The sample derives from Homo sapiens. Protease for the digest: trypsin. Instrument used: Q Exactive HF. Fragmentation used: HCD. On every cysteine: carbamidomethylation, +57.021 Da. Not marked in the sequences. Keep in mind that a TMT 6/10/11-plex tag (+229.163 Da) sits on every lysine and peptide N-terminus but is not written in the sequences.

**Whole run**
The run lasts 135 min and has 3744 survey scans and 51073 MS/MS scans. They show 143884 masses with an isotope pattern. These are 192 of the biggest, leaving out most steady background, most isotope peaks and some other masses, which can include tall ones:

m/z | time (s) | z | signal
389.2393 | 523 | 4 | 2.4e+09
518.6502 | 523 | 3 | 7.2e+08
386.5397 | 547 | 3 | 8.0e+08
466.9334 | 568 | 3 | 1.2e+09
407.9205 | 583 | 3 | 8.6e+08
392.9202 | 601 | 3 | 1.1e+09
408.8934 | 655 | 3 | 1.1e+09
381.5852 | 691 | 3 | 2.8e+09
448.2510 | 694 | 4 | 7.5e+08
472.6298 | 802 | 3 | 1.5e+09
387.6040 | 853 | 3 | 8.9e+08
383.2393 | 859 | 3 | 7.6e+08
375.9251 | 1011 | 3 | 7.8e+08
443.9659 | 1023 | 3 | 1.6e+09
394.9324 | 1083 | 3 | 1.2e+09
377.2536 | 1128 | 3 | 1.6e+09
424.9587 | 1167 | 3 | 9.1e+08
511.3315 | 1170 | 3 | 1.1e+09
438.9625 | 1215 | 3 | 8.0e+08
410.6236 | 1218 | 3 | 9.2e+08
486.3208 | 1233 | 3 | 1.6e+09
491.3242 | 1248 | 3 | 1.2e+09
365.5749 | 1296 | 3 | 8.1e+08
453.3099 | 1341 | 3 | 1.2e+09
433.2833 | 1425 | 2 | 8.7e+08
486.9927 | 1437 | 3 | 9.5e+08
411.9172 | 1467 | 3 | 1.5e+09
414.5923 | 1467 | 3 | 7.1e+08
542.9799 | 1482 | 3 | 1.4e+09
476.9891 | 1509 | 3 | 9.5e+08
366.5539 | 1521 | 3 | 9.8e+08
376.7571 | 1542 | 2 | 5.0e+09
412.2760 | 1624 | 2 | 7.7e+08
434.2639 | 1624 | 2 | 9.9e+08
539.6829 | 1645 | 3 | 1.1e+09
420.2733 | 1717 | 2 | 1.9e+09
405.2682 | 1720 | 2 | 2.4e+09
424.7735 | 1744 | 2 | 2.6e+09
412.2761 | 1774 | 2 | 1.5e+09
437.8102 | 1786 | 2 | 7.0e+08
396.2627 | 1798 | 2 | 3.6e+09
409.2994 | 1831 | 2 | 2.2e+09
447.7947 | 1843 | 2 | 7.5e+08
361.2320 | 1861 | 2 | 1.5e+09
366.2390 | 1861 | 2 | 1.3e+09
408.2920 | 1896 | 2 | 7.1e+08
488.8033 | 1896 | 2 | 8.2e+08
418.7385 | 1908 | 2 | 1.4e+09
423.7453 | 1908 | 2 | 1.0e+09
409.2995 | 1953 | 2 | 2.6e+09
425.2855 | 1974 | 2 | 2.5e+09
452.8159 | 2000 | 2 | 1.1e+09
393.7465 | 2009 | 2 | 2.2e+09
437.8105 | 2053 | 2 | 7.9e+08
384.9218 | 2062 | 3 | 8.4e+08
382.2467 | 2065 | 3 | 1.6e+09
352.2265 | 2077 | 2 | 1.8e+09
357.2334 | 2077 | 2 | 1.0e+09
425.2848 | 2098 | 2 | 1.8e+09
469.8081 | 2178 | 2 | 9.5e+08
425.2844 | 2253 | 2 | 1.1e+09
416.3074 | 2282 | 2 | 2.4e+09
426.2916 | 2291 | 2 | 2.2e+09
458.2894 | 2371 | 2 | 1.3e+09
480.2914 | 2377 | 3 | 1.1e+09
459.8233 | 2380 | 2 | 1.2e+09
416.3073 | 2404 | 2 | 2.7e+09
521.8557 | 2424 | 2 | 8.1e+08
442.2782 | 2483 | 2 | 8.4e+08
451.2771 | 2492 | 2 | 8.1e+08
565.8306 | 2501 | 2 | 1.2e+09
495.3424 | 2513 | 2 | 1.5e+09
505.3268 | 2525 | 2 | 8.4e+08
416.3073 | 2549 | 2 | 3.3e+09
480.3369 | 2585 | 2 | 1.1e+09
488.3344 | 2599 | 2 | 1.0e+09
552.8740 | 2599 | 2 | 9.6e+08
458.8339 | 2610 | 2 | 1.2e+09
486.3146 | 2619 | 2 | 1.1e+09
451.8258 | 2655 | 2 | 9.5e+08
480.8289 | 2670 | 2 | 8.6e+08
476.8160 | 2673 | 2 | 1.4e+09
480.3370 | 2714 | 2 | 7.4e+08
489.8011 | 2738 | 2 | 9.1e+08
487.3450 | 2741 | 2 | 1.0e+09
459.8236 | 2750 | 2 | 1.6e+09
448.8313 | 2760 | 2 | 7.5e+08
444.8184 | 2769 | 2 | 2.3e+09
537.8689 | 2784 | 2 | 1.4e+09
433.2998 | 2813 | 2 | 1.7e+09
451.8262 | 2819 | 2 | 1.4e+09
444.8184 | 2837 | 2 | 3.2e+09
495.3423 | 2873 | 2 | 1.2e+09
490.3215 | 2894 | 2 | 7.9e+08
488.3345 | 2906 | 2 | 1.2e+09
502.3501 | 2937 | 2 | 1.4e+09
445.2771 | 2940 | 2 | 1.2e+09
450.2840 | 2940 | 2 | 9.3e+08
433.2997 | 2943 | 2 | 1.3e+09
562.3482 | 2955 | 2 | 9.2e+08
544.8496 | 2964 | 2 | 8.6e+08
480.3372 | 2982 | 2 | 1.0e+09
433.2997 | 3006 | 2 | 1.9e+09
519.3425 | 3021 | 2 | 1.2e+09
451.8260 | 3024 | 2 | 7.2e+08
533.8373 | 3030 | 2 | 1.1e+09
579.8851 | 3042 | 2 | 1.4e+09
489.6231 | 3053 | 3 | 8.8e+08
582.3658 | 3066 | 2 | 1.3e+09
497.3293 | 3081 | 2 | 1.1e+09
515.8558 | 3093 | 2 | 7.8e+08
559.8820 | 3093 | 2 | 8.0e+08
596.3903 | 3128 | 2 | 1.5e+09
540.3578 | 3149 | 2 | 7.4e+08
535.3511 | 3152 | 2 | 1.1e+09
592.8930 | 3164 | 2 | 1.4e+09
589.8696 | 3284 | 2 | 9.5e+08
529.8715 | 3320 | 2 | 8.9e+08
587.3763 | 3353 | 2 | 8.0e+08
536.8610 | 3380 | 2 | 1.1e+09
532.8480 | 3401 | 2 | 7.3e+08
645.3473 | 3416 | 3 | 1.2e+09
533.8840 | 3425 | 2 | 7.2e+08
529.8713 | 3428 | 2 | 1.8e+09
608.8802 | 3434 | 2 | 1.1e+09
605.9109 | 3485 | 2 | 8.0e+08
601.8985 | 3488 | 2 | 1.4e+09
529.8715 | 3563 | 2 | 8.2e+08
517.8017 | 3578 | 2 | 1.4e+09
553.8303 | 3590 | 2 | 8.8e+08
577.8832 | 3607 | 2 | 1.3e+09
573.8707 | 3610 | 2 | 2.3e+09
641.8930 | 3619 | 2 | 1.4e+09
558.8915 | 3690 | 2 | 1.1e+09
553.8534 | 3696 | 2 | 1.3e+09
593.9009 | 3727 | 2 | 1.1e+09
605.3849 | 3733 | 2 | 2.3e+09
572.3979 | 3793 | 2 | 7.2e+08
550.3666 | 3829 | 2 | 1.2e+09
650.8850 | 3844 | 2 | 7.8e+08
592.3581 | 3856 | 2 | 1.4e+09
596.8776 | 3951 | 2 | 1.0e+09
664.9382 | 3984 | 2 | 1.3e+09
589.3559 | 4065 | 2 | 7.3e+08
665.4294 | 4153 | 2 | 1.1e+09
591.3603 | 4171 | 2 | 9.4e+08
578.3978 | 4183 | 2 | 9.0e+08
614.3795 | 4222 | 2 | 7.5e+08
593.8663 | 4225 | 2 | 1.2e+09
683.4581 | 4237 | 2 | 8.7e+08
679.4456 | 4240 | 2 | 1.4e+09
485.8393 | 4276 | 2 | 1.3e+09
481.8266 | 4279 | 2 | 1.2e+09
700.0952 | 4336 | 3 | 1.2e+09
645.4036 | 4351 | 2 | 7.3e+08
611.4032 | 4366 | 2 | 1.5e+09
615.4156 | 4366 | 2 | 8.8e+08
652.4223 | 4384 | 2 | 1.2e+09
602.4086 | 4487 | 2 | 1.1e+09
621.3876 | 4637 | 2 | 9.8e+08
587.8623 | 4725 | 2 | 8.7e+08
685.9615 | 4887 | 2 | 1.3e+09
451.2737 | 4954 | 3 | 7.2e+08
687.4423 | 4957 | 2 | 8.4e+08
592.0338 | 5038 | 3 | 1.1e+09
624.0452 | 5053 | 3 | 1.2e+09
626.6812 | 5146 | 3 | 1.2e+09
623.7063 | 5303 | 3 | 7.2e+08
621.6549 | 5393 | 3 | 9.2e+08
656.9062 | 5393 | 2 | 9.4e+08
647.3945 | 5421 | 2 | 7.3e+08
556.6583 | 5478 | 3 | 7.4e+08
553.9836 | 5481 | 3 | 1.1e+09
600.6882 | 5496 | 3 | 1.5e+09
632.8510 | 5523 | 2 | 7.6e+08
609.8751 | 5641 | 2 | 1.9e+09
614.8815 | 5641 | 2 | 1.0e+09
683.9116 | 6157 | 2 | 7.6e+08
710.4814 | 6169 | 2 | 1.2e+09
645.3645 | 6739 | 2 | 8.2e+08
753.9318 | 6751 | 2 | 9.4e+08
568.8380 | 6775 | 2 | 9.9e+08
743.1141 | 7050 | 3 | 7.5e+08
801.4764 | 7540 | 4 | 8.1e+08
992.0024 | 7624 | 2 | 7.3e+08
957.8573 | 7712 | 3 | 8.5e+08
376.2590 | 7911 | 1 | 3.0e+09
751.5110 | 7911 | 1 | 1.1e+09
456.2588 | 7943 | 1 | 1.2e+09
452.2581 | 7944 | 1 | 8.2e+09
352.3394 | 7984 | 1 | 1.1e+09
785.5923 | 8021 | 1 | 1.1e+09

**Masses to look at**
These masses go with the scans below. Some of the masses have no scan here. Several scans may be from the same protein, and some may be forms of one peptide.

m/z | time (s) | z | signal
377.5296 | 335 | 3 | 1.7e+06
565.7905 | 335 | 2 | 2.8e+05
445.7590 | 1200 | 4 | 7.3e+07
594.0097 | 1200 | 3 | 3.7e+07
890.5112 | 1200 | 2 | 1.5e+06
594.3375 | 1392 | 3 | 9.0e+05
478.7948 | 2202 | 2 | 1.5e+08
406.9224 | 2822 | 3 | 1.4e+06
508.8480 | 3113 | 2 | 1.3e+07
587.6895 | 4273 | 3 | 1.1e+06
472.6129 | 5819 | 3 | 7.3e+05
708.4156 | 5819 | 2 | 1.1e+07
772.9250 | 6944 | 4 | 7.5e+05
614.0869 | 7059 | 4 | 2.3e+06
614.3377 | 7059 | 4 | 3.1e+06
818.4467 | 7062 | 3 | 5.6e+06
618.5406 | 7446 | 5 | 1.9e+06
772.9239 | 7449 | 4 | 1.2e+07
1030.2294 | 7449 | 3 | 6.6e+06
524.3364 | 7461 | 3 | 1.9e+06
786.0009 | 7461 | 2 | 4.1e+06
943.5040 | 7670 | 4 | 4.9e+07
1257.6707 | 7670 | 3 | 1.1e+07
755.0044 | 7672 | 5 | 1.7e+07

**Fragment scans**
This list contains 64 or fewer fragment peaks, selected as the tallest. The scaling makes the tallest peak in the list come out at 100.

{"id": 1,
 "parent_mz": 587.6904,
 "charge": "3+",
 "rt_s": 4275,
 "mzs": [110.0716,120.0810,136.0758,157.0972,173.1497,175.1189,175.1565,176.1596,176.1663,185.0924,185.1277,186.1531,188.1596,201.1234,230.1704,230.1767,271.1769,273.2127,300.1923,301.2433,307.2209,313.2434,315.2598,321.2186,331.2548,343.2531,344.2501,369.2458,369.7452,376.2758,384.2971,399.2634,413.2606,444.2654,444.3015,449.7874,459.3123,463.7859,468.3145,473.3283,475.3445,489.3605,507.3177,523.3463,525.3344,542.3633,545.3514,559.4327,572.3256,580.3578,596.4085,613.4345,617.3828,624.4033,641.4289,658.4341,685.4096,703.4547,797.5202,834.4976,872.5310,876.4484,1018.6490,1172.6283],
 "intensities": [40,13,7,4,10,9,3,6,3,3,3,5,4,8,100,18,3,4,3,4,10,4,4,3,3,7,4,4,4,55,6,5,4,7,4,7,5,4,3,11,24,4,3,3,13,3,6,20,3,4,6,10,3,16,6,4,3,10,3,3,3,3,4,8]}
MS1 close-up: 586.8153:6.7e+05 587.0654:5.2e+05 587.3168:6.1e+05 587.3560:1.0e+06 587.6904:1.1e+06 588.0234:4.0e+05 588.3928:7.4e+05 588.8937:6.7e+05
Fragment assignments: 230.1704 is whole tag, 321.2186 is b4++, 369.7452 is b5++, 376.2758 is y1, 413.2606 is b6++, 463.7859 is b7++, 468.3145 is b2-NH3, 475.3445 is y2, 525.3344 is b3-NH3, 542.3633 is b3, 613.4345 is a4, 624.4033 is b4-NH3, 641.4289 is b4, 703.4547 is y4, 834.4976 is y5, 1172.6283 is b9
Shortlist: {"RVGVPSTMDLVK isolated at M+1": "confident, 99%"}

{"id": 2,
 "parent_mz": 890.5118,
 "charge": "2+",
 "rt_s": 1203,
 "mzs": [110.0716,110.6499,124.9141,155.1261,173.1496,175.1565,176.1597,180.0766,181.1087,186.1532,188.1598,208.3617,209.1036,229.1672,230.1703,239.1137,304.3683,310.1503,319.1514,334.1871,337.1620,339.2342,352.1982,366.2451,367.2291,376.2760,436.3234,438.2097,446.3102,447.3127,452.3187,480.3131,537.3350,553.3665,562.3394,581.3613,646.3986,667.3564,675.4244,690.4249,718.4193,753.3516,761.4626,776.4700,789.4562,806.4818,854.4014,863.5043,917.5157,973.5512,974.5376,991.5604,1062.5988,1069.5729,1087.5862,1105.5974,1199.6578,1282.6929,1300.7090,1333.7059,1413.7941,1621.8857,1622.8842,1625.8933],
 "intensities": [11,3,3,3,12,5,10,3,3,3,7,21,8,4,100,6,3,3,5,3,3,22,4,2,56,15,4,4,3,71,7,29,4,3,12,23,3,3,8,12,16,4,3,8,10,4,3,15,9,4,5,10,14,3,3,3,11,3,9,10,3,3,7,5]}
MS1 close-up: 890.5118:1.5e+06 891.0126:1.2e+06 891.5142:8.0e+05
Fragment assignments: 110.0716 is Imm-H, 181.1087 is internal-HA-CO, 209.1036 is internal-HA, 230.1703 is whole tag, 239.1137 is internal-TH, 310.1503 is internal-THA, 334.1871 is internal-LTH-H2O, 337.1620 is internal-HAQ, 339.2342 is a1, 352.1982 is internal-LTH, 367.2291 is b1, 376.2760 is y1, 438.2097 is internal-THAQ, 447.3127 is y2, 452.3187 is a2, 480.3131 is b2, 553.3665 is a3, 562.3394 is y3, 581.3613 is b3, 667.3564 is b10++, 675.4244 is y4, 690.4249 is a4, 718.4193 is b4, 761.4626 is a5, 776.4700 is y5, 789.4562 is b5, 863.5043 is y6, 917.5157 is b6, 973.5512 is y7-H2O, 974.5376 is y7-NH3, 991.5604 is y7, 1062.5988 is y8, 1087.5862 is b8-H2O, 1105.5974 is b8, 1199.6578 is y9, 1282.6929 is y10-H2O, 1300.7090 is y10, 1333.7059 is b10, 1413.7941 is y11
Shortlist: {"HLTHAQSTLDAK": "confident, 99%"}

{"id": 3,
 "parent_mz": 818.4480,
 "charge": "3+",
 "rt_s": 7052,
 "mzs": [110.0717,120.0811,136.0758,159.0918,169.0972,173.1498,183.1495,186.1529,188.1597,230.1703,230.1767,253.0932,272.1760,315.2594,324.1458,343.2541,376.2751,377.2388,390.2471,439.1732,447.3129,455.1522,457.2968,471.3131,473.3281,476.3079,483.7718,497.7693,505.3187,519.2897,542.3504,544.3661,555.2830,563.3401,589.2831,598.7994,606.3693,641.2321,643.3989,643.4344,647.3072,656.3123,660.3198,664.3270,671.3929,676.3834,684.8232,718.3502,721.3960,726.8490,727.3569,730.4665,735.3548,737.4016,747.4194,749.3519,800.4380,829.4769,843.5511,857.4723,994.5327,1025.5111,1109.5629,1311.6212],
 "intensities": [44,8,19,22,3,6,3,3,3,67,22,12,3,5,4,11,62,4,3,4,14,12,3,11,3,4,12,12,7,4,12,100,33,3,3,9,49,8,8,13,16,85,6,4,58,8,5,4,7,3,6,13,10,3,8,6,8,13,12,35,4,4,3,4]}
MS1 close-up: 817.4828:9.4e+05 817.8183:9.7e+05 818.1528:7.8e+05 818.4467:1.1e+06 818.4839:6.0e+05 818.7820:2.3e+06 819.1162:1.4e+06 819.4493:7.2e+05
Fragment assignments: 110.0717 is Imm-H, 159.0918 is Imm-W, 169.0972 is internal-PA, 230.1703 is whole tag, 253.0932 is internal-HD, 315.2594 is a1, 324.1458 is internal-WH, 343.2541 is b1, 376.2751 is y1, 439.1732 is internal-WHD, 447.3129 is y2, 455.1522 is internal-HDSD, 471.3131 is b2, 497.7693 is b6++, 542.3504 is b3, 544.3661 is y3, 555.2830 is b7++, 598.7994 is b8++, 643.3989 is a4, 643.4344 is y4, 647.3072 is b9-H2O++, 656.3123 is b9++, 671.3929 is b4, 721.3960 is y11-H2O++, 730.4665 is y5, 749.3519 is b10++, 829.4769 is a5, 843.5511 is y6, 857.4723 is b5, 994.5327 is b6, 1109.5629 is b7, 1311.6212 is b9
Shortlist: {"LQAEWHDSDWILSVPAK": "confident, 99%"}

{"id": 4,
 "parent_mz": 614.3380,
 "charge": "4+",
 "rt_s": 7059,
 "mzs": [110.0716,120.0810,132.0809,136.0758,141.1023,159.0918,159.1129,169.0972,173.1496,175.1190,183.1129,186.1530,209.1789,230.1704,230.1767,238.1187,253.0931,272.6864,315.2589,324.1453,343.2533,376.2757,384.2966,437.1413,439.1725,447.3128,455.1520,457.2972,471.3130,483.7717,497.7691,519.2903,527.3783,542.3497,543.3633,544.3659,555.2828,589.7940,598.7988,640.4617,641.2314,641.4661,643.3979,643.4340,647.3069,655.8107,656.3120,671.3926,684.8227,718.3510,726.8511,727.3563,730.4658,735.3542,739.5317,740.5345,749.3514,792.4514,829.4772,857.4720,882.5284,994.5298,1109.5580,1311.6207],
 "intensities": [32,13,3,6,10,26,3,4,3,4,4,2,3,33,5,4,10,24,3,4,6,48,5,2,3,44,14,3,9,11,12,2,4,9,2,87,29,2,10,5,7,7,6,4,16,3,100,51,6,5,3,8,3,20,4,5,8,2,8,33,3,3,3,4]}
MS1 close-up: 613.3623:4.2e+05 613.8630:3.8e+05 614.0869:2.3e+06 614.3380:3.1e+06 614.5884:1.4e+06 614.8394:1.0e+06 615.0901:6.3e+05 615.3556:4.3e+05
Fragment assignments: 110.0716 is Imm-H, 141.1023 is internal-PA-CO, 159.0918 is Imm-W, 169.0972 is internal-PA, 230.1704 is whole tag, 253.0931 is internal-HD, 272.6864 is y3++, 315.2589 is a1, 324.1453 is internal-WH, 343.2533 is b1, 376.2757 is y1, 439.1725 is internal-WHD, 447.3128 is y2, 455.1520 is internal-HDSD, 471.3130 is b2, 497.7691 is b6++, 542.3497 is b3, 544.3659 is y3, 555.2828 is b7++, 589.7940 is b8-H2O++, 598.7988 is b8++, 643.3979 is a4, 643.4340 is y4, 647.3069 is b9-H2O++, 656.3120 is b9++, 671.3926 is b4, 730.4658 is y5, 749.3514 is b10++, 829.4772 is a5, 857.4720 is b5, 994.5298 is b6, 1109.5580 is b7, 1311.6207 is b9
Shortlist: {"LQAEWHDSDWILSVPAK isolated at M+1": "confident, 99%"}

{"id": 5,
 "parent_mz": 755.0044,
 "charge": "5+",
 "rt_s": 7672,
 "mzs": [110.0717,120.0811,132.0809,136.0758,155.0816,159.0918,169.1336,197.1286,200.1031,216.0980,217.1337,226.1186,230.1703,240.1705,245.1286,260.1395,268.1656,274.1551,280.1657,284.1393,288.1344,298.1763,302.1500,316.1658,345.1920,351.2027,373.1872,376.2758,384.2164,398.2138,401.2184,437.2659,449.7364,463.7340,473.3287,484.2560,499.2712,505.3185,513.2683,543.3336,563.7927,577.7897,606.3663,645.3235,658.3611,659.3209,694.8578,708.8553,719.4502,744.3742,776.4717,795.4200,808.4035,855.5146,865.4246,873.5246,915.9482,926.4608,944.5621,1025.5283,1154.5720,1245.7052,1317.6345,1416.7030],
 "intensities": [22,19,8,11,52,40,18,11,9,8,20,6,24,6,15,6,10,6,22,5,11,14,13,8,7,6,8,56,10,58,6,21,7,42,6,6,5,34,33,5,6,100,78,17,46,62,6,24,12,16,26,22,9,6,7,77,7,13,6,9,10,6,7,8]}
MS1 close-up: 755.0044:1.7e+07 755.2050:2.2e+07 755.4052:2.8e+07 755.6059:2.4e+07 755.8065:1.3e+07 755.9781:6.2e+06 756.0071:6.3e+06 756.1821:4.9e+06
Fragment assignments: 110.0717 is Imm-H, 120.0811 is Imm-F, 136.0758 is Imm-Y, 155.0816 is internal-GP, 159.0918 is Imm-W, 169.1336 is internal-PV-CO, 197.1286 is internal-PV, 200.1031 is internal-AQ, 216.0980 is internal-NT, 217.1337 is internal-PF-CO, 226.1186 is internal-APG, 230.1703 is whole tag, 245.1286 is internal-PF, 260.1395 is internal-TW-CO, 268.1656 is internal-PGI, 280.1657 is internal-TPV-H2O, 288.1344 is internal-TW, 298.1763 is internal-TPV, 302.1500 is internal-GPF, 316.1658 is internal-PFA, 373.1872 is internal-GPFA, 376.2758 is y1, 398.2138 is b5++, 401.2184 is internal-TWL, 437.2659 is y6++, 463.7340 is b6++, 484.2560 is internal-PVTW, 505.3185 is y2, 513.2683 is b7++, 543.3336 is b3, 577.7897 is b8++, 606.3663 is y3, 658.3611 is b4, 659.3209 is b9++, 708.8553 is b10++, 719.4502 is y4, 744.3742 is b11++, 776.4717 is y5, 795.4200 is b5, 808.4035 is b12++, 855.5146 is y6-H2O, 865.4246 is b13++, 873.5246 is y6, 915.9482 is b14++, 926.4608 is b6, 944.5621 is y7, 1025.5283 is b7, 1154.5720 is b8, 1245.7052 is y10, 1317.6345 is b9, 1416.7030 is b10
Shortlist: {"EALDHMVEYVAQNTPVTWLVGPFAPGITEK": "confident, 99%"}

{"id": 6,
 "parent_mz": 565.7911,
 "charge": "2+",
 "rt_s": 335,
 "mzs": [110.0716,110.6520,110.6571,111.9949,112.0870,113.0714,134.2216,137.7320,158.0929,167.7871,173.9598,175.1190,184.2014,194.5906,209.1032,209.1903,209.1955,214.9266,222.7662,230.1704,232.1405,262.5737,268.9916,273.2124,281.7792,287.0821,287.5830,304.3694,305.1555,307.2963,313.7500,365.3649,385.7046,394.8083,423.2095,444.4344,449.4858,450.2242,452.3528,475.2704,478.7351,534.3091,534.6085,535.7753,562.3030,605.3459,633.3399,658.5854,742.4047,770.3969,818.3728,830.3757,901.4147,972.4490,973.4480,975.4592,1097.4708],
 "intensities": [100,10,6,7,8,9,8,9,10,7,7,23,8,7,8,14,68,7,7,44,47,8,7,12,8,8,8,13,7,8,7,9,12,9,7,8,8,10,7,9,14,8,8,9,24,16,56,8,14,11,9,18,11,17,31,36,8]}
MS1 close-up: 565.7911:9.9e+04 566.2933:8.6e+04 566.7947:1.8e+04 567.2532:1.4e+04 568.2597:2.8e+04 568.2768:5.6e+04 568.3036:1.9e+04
Fragment assignments: 110.0716 is Imm-H, 112.0870 is Imm-R-NH3, 158.0929 is y1-NH3, 175.1190 is y1, 230.1704 is whole tag, 232.1405 is y2, 273.2124 is a1, 385.7046 is b6++, 450.2242 is b7++, 475.2704 is b3, 478.7351 is b8++, 534.3091 is a4, 562.3030 is b4, 605.3459 is a5, 633.3399 is b5, 742.4047 is a6, 770.3969 is b6, 830.3757 is y8
Shortlist: {"ASSSAHEGR": "confident, 99%"}

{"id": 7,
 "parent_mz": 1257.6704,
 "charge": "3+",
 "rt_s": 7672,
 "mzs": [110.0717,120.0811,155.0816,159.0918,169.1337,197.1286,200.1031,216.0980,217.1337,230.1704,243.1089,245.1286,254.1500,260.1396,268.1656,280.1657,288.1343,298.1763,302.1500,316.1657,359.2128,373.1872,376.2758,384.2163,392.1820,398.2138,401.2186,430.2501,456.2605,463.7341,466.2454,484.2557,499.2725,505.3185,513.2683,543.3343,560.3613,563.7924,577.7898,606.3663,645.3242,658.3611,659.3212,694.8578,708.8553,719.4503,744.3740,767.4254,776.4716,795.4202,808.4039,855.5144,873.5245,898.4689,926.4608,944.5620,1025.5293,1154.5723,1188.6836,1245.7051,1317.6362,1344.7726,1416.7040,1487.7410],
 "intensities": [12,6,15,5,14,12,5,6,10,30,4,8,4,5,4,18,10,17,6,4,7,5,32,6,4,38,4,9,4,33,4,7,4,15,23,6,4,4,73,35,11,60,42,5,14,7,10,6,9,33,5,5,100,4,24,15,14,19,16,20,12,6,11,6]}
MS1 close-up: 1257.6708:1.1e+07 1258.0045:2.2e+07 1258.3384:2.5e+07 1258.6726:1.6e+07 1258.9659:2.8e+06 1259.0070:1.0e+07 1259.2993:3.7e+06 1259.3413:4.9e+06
Same neutral mass as scan 5, at another charge and at about the same time. Shared peaks include scan 5's y1, y2, y3, y4, y5, y6, y7 and y10.
Fragment assignments: 110.0717 is Imm-H, 120.0811 is Imm-F, 155.0816 is internal-GP, 159.0918 is Imm-W, 169.1337 is internal-PV-CO, 197.1286 is internal-PV, 200.1031 is internal-AQ, 216.0980 is internal-NT, 217.1337 is internal-PF-CO, 230.1704 is whole tag, 243.1089 is internal-QN, 245.1286 is internal-PF, 254.1500 is internal-VGP, 260.1396 is internal-TW-CO, 268.1656 is internal-PGI, 280.1657 is internal-TPV-H2O, 288.1343 is internal-TW, 298.1763 is internal-TPV, 302.1500 is internal-GPF, 316.1657 is internal-PFA, 359.2128 is b1, 373.1872 is internal-GPFA, 376.2758 is y1, 392.1820 is internal-VEY, 398.2138 is b5++, 401.2186 is internal-TWL, 430.2501 is b2, 456.2605 is internal-WLVG, 463.7341 is b6++, 484.2557 is internal-PVTW, 505.3185 is y2, 513.2683 is b7++, 543.3343 is b3, 577.7898 is b8++, 606.3663 is y3, 658.3611 is b4, 659.3212 is b9++, 708.8553 is b10++, 719.4503 is y4, 744.3740 is b11++, 767.4254 is a5, 776.4716 is y5, 795.4202 is b5, 808.4039 is b12++, 855.5144 is y6-H2O, 873.5245 is y6, 898.4689 is a6, 926.4608 is b6, 944.5620 is y7, 1025.5293 is b7, 1154.5723 is b8, 1188.6836 is y9, 1245.7051 is y10, 1317.6362 is b9, 1344.7726 is y11, 1416.7040 is b10, 1487.7410 is b11
Shortlist: {"EALDHMVEYVAQNTPVTWLVGPFAPGITEK": "confident, 99%"}

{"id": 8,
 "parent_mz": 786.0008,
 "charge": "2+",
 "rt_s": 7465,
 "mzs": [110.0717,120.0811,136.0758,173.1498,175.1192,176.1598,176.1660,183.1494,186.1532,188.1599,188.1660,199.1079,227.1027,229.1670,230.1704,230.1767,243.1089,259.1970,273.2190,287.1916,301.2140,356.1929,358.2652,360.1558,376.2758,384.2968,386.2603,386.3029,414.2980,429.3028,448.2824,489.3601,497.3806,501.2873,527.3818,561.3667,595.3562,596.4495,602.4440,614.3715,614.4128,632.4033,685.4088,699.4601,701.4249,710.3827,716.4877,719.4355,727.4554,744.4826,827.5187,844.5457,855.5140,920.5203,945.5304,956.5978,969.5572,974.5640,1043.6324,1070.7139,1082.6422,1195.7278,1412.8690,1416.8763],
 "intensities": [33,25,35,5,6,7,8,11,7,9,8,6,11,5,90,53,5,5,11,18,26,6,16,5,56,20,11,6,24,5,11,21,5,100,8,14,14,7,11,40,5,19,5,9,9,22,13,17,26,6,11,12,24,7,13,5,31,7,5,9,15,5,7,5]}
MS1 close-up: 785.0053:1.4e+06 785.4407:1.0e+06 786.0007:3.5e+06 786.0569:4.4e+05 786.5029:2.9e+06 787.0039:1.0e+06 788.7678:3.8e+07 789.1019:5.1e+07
Fragment assignments: 230.1704 is whole tag, 243.1089 is internal-QN, 259.1970 is a1, 287.1916 is b1, 356.1929 is internal-LQN, 358.2652 is a2, 376.2758 is y1, 386.2603 is b2, 489.3601 is y2, 501.2873 is b3, 602.4440 is y3, 614.3715 is b4, 699.4601 is y4-NH3, 716.4877 is y4, 727.4554 is b5, 827.5187 is y5-NH3, 844.5457 is y5, 855.5140 is b6, 969.5572 is b7, 1070.7139 is y7, 1082.6422 is b8, 1195.7278 is b9
Shortlist: {"GVDLLQNLIK": "confident, 99%"}

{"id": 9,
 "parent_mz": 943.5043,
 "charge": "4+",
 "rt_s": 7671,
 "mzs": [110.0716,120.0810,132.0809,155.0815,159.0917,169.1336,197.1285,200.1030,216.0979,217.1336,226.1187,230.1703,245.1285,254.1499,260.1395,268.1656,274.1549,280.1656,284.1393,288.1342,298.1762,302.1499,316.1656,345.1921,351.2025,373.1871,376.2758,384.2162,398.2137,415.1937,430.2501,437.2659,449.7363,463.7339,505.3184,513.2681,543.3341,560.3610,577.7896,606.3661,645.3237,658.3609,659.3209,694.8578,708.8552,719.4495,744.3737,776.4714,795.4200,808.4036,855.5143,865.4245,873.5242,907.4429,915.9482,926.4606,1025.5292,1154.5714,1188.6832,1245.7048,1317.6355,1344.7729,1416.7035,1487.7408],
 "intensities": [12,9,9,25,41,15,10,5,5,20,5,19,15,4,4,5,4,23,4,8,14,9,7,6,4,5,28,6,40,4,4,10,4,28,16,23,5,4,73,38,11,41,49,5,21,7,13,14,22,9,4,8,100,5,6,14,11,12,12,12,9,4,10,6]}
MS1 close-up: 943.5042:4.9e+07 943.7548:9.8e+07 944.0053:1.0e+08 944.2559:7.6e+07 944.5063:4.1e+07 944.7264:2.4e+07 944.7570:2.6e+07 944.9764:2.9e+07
Same neutral mass as scan 7, in a different charge state and at about the same time. Recurring here: that scan's y2, y3, y4, y5, y6, y9, y10 and y11.
Fragment assignments: 110.0716 is Imm-H, 120.0810 is Imm-F, 155.0815 is internal-GP, 159.0917 is Imm-W, 169.1336 is internal-PV-CO, 197.1285 is internal-PV, 200.1030 is internal-AQ, 216.0979 is internal-NT, 217.1336 is internal-PF-CO, 226.1187 is internal-APG, 230.1703 is whole tag, 245.1285 is internal-PF, 254.1499 is internal-VGP, 260.1395 is internal-TW-CO, 268.1656 is internal-PGI, 280.1656 is internal-TPV-H2O, 288.1342 is internal-TW, 298.1762 is internal-TPV, 302.1499 is internal-GPF, 316.1656 is internal-PFA, 373.1871 is internal-GPFA, 376.2758 is y1, 398.2137 is b5++, 415.1937 is internal-AQNT, 430.2501 is b2, 437.2659 is y6++, 463.7339 is b6++, 505.3184 is y2, 513.2681 is b7++, 543.3341 is b3, 577.7896 is b8++, 606.3661 is y3, 658.3609 is b4, 659.3209 is b9++, 708.8552 is b10++, 719.4495 is y4, 744.3737 is b11++, 776.4714 is y5, 795.4200 is b5, 808.4036 is b12++, 855.5143 is y6-H2O, 865.4245 is b13++, 873.5242 is y6, 907.4429 is b14-NH3++, 915.9482 is b14++, 926.4606 is b6, 1025.5292 is b7, 1154.5714 is b8, 1188.6832 is y9, 1245.7048 is y10, 1317.6355 is b9, 1344.7729 is y11, 1416.7035 is b10, 1487.7408 is b11
Shortlist: {"EALDHMVEYVAQNTPVTWLVGPFAPGITEK": "confident, 99%"}

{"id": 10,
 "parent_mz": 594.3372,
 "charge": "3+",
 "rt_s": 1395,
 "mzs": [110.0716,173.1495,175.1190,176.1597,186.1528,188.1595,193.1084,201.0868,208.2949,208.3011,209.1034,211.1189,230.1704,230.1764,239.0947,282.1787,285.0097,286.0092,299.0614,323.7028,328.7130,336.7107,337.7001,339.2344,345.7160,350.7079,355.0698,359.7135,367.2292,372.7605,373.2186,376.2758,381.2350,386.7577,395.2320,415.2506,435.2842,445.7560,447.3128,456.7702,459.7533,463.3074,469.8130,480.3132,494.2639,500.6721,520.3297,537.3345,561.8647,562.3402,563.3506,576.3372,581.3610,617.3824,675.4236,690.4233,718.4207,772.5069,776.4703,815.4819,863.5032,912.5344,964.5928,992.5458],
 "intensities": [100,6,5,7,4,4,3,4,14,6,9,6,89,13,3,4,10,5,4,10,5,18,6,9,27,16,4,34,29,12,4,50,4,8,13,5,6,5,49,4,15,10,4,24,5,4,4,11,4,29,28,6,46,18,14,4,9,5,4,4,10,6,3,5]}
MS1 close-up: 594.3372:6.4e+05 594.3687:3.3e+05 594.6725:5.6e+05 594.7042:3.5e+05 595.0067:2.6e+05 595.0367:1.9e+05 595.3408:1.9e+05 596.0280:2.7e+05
Compared with scan 2, this peptide measures about 0.98 Da heavier. Shared peaks include scan 2's b3, b4, y1, y2, y3, y4, y5 and y6. Moved by the same mass: that scan's y7 to 992.5458.
Fragment assignments: 110.0716 is Imm-H, 201.0868 is internal-AQ[Deamidated], 209.1034 is internal-HA, 230.1704 is whole tag, 282.1787 is b3-H2O++, 339.2344 is a1, 350.7079 is b4-H2O++, 359.7135 is b4++, 367.2292 is b1, 376.2758 is y1, 395.2320 is b5++, 447.3128 is y2, 459.7533 is b6++, 480.3132 is b2, 494.2639 is b7-H2O++, 562.3402 is y3, 563.3506 is b3-H2O, 581.3610 is b3, 675.4236 is y4, 690.4233 is a4, 718.4207 is b4, 776.4703 is y5, 863.5032 is y6, 992.5458 is y7
Shortlist: {"HLTHAQ[Deamidated]STLDAK": "confident, 99%"}

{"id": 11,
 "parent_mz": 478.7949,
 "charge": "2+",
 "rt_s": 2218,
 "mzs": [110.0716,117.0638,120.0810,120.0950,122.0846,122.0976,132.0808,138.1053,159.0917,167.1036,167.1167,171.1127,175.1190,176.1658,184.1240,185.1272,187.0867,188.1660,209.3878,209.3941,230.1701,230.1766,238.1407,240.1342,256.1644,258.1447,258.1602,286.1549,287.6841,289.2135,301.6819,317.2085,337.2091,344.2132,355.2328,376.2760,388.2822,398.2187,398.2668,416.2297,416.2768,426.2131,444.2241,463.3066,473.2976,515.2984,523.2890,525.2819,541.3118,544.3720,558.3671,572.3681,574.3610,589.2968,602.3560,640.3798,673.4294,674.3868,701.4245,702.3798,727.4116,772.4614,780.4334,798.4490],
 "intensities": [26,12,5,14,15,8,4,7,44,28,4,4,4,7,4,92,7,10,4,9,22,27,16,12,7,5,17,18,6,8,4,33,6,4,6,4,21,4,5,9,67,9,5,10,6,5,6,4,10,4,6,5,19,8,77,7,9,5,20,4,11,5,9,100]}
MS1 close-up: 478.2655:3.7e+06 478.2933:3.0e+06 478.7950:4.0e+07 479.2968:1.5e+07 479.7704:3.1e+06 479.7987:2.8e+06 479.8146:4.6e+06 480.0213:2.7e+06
Fragment assignments: no ion series assigned
Shortlist: no reliable match

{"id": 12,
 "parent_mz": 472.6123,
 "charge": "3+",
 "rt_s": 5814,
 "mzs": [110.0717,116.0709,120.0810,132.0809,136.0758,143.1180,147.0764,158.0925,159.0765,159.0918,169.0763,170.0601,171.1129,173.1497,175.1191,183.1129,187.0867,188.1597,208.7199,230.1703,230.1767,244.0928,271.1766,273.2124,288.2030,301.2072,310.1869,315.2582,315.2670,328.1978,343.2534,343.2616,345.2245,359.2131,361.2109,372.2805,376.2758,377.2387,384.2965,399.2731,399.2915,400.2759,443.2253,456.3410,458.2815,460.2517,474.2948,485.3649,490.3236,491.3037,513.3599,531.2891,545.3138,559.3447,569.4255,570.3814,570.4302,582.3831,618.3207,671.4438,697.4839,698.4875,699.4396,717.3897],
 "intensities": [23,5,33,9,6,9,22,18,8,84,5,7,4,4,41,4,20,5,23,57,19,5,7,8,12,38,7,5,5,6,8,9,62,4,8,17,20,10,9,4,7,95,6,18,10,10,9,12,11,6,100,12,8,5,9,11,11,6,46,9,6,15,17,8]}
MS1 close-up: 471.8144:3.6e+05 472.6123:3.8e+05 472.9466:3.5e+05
Fragment assignments: 143.1180 is internal-GL-CO, 158.0925 is y1-NH3, 159.0765 is internal-SA, 159.0918 is Imm-W, 171.1129 is internal-GL, 175.1191 is y1, 230.1703 is whole tag, 244.0928 is internal-ADG, 271.1766 is y2-NH3, 273.2124 is a1, 288.2030 is y2, 301.2072 is b1, 328.1978 is y3-NH3, 345.2245 is y3, 372.2805 is a2, 400.2759 is b2, 443.2253 is y4-NH3, 460.2517 is y4, 485.3649 is a3, 513.3599 is b3, 531.2891 is y5, 618.3207 is y6, 671.4438 is a4, 699.4396 is b4, 717.3897 is y7
Shortlist: {"AVLWVSADGLR": "confident, 99%"}

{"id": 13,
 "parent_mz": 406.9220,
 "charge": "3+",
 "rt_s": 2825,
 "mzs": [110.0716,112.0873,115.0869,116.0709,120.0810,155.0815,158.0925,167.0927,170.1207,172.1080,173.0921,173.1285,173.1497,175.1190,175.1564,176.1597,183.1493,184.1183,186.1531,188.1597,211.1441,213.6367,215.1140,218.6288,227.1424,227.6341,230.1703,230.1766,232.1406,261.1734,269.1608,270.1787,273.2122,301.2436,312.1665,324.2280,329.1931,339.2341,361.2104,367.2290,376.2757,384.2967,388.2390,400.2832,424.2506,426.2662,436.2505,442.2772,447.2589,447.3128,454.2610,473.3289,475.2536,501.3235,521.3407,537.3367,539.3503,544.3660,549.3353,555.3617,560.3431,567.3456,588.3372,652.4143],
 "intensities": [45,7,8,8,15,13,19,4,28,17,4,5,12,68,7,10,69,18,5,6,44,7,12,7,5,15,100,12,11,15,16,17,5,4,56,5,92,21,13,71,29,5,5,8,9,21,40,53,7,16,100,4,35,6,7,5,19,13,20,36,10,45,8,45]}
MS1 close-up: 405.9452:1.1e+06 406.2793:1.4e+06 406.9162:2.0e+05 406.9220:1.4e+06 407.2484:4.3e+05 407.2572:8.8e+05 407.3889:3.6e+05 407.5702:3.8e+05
Fragment assignments: 110.0716 is Imm-H, 112.0873 is Imm-R-NH3, 155.0815 is internal-PG, 158.0925 is y1-NH3, 175.1190 is y1, 183.1493 is internal-LP-CO, 184.1183 is b1++, 211.1441 is internal-LP, 215.1140 is y2-NH3, 218.6288 is b2-H2O++, 227.6341 is b2++, 230.1703 is whole tag, 232.1406 is y2, 312.1665 is y3-NH3, 324.2280 is internal-LPL, 329.1931 is y3, 339.2341 is a1, 367.2290 is b1, 426.2662 is a2, 436.2505 is b2-H2O, 442.2772 is y4, 454.2610 is b2, 539.3503 is a3, 549.3353 is b3-H2O, 555.3617 is y5, 567.3456 is b3, 652.4143 is y6
Shortlist: {"HSLPLLPGR": "confident, 99%"}

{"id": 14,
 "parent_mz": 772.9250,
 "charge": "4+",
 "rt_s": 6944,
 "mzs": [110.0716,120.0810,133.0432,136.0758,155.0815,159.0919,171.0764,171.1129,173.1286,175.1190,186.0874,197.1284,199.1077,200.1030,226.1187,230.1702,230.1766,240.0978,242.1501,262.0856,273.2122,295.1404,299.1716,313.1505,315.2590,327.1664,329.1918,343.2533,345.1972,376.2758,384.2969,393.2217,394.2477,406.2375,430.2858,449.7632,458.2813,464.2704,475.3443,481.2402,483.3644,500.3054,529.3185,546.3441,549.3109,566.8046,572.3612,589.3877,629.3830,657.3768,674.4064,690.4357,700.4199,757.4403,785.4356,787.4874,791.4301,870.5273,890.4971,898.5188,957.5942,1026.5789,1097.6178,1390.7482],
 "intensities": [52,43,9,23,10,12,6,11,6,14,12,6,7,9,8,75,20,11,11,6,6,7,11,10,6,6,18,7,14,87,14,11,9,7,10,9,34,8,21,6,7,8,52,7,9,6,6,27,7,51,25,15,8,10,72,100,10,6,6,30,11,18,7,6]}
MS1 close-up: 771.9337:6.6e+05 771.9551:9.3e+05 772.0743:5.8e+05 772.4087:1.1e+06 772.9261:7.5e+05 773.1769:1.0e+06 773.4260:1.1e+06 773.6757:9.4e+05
Fragment assignments: 133.0432 is Imm-C(cam), 171.1129 is internal-LG, 186.0874 is internal-QG, 199.1077 is internal-PT, 200.1030 is internal-AQ, 230.1702 is whole tag, 242.1501 is internal-QL, 262.0856 is internal-TC, 295.1404 is internal-PTN-H2O, 299.1716 is internal-IQG, 313.1505 is internal-PTN, 345.1972 is b1, 376.2758 is y1, 394.2477 is y5++, 430.2858 is a2, 458.2813 is b2, 475.3443 is y2, 529.3185 is b3, 572.3612 is y3-NH3, 589.3877 is y3, 629.3830 is a4, 657.3768 is b4, 690.4357 is y4, 757.4403 is a5, 785.4356 is b5, 787.4874 is y5, 870.5273 is a6, 898.5188 is b6, 957.5942 is y7, 1026.5789 is b7, 1097.6178 is b8
Shortlist: {"DIAQQLQATCTSLGSSIQGLPTNVK": "confident, 99%"}

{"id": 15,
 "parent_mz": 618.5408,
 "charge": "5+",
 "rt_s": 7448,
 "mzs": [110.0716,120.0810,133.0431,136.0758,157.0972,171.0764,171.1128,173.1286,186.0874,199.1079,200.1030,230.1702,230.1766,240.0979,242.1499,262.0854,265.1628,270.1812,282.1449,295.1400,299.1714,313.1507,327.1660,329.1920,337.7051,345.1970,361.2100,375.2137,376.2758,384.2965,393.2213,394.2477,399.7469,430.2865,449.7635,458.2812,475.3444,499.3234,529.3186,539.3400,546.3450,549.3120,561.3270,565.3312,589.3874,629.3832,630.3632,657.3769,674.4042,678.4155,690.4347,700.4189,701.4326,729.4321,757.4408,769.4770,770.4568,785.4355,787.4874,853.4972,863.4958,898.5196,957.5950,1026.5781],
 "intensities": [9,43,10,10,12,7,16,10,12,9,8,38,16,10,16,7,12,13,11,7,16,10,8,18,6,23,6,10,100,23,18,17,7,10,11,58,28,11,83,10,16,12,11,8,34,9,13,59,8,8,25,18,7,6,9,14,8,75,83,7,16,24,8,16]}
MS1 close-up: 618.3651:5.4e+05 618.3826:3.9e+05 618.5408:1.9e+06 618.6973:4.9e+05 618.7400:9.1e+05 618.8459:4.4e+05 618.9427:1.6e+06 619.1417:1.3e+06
Same neutral mass as scan 14, in a different charge state, but 8 min later. Shared peaks include that scan's b7, y1, y2, y3, y4, y5, y5++ and y7.
Fragment assignments: 133.0431 is Imm-C(cam), 171.1128 is internal-LG, 186.0874 is internal-QG, 199.1079 is internal-PT, 200.1030 is internal-AQ, 230.1702 is whole tag, 242.1499 is internal-QL, 262.0854 is internal-TC, 295.1400 is internal-PTN-H2O, 299.1714 is internal-IQG, 313.1507 is internal-PTN, 345.1970 is b1, 376.2758 is y1, 394.2477 is y5++, 430.2865 is a2, 458.2812 is b2, 475.3444 is y2, 529.3186 is b3, 589.3874 is y3, 629.3832 is a4, 657.3769 is b4, 690.4347 is y4, 757.4408 is a5, 769.4770 is y5-H2O, 770.4568 is y5-NH3, 785.4355 is b5, 787.4874 is y5, 898.5196 is b6, 957.5950 is y7, 1026.5781 is b7
Shortlist: {"DIAQQLQATCTSLGSSIQGLPTNVK": "confident, 99%"}

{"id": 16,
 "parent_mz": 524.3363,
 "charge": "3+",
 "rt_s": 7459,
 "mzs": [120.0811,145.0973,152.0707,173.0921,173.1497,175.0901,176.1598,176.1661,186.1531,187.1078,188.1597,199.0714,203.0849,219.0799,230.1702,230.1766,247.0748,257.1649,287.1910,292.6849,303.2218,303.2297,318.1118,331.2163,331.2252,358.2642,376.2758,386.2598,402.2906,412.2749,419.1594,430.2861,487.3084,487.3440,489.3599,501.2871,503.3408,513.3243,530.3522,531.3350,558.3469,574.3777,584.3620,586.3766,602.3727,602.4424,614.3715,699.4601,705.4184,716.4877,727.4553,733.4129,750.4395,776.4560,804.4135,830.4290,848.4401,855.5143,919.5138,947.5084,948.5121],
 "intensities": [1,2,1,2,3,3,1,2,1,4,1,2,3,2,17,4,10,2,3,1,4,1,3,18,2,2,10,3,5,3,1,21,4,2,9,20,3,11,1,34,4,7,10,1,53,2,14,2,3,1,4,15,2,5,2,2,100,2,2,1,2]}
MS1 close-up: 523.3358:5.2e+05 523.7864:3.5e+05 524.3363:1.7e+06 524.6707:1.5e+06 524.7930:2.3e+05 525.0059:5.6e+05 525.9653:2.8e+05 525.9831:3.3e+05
The same neutral mass as scan 8, at another charge and at about the same time. The peaks in common include scan 8's b3, b4, b5, b6, y1, y2, y3 and y4.
Fragment assignments: 230.1702 is whole tag, 287.1910 is b1, 358.2642 is a2, 376.2758 is y1, 386.2598 is b2, 489.3599 is y2, 501.2871 is b3, 586.3766 is a4, 602.4424 is y3, 614.3715 is b4, 699.4601 is y4-NH3, 716.4877 is y4, 727.4553 is b5, 855.5143 is b6
Shortlist: {"GVDLLQNLIK": "confident, 99%"}

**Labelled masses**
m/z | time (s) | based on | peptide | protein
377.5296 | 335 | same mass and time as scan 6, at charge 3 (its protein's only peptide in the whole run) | ASSSAHEGR | RERE (rests on one peptide)
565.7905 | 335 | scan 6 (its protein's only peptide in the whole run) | ASSSAHEGR | RERE (rests on one peptide)
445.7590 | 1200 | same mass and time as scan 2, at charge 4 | HLTHAQSTLDAK | EBP
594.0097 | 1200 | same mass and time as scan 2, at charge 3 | HLTHAQSTLDAK | EBP
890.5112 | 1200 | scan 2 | HLTHAQSTLDAK | EBP
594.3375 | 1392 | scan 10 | HLTHAQ[Deamidated]STLDAK | EBP
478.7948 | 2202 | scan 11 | not assigned | -
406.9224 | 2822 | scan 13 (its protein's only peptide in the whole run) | HSLPLLPGR | TEP1 (rests on one peptide)
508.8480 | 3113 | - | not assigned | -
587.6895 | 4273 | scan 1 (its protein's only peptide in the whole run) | RVGVPSTMDLVK isolated at M+1 | DDX50 (rests on one peptide)
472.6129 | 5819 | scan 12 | AVLWVSADGLR | NUMB
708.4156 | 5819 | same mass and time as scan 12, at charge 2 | AVLWVSADGLR | NUMB
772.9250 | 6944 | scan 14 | DIAQQLQATCTSLGSSIQGLPTNVK | PLIN3
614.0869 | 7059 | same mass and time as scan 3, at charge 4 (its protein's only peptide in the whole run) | LQAEWHDSDWILSVPAK | DDX50 (rests on one peptide)
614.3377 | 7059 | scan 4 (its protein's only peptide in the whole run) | LQAEWHDSDWILSVPAK isolated at M+1 | DDX50 (rests on one peptide)
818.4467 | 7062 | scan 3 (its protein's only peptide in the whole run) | LQAEWHDSDWILSVPAK | DDX50 (rests on one peptide)
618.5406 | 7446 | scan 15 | DIAQQLQATCTSLGSSIQGLPTNVK | PLIN3
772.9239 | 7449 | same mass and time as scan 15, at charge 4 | DIAQQLQATCTSLGSSIQGLPTNVK | PLIN3
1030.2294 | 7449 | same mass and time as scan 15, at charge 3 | DIAQQLQATCTSLGSSIQGLPTNVK | PLIN3
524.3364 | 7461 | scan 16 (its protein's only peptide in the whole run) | GVDLLQNLIK | ASAP1 (or a close relative) (rests on one peptide)
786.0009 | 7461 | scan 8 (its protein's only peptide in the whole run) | GVDLLQNLIK | ASAP1 (or a close relative) (rests on one peptide)
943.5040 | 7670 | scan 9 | EALDHMVEYVAQNTPVTWLVGPFAPGITEK | PLIN3
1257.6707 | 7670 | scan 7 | EALDHMVEYVAQNTPVTWLVGPFAPGITEK | PLIN3
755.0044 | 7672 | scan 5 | EALDHMVEYVAQNTPVTWLVGPFAPGITEK | PLIN3

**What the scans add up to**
- Scans 1, 3 and 4: 2 peptides of ATP-dependent RNA helicase DDX50 (DDX50, Q9BQ39). These scans cover residues 513-524 and 644-660 of its 737 residues.
- Scans 5, 7, 9, 14 and 15: 2 peptides of Perilipin-3 (PLIN3, O60664). These scans cover residues 332-356 and 399-428 of its 434 residues.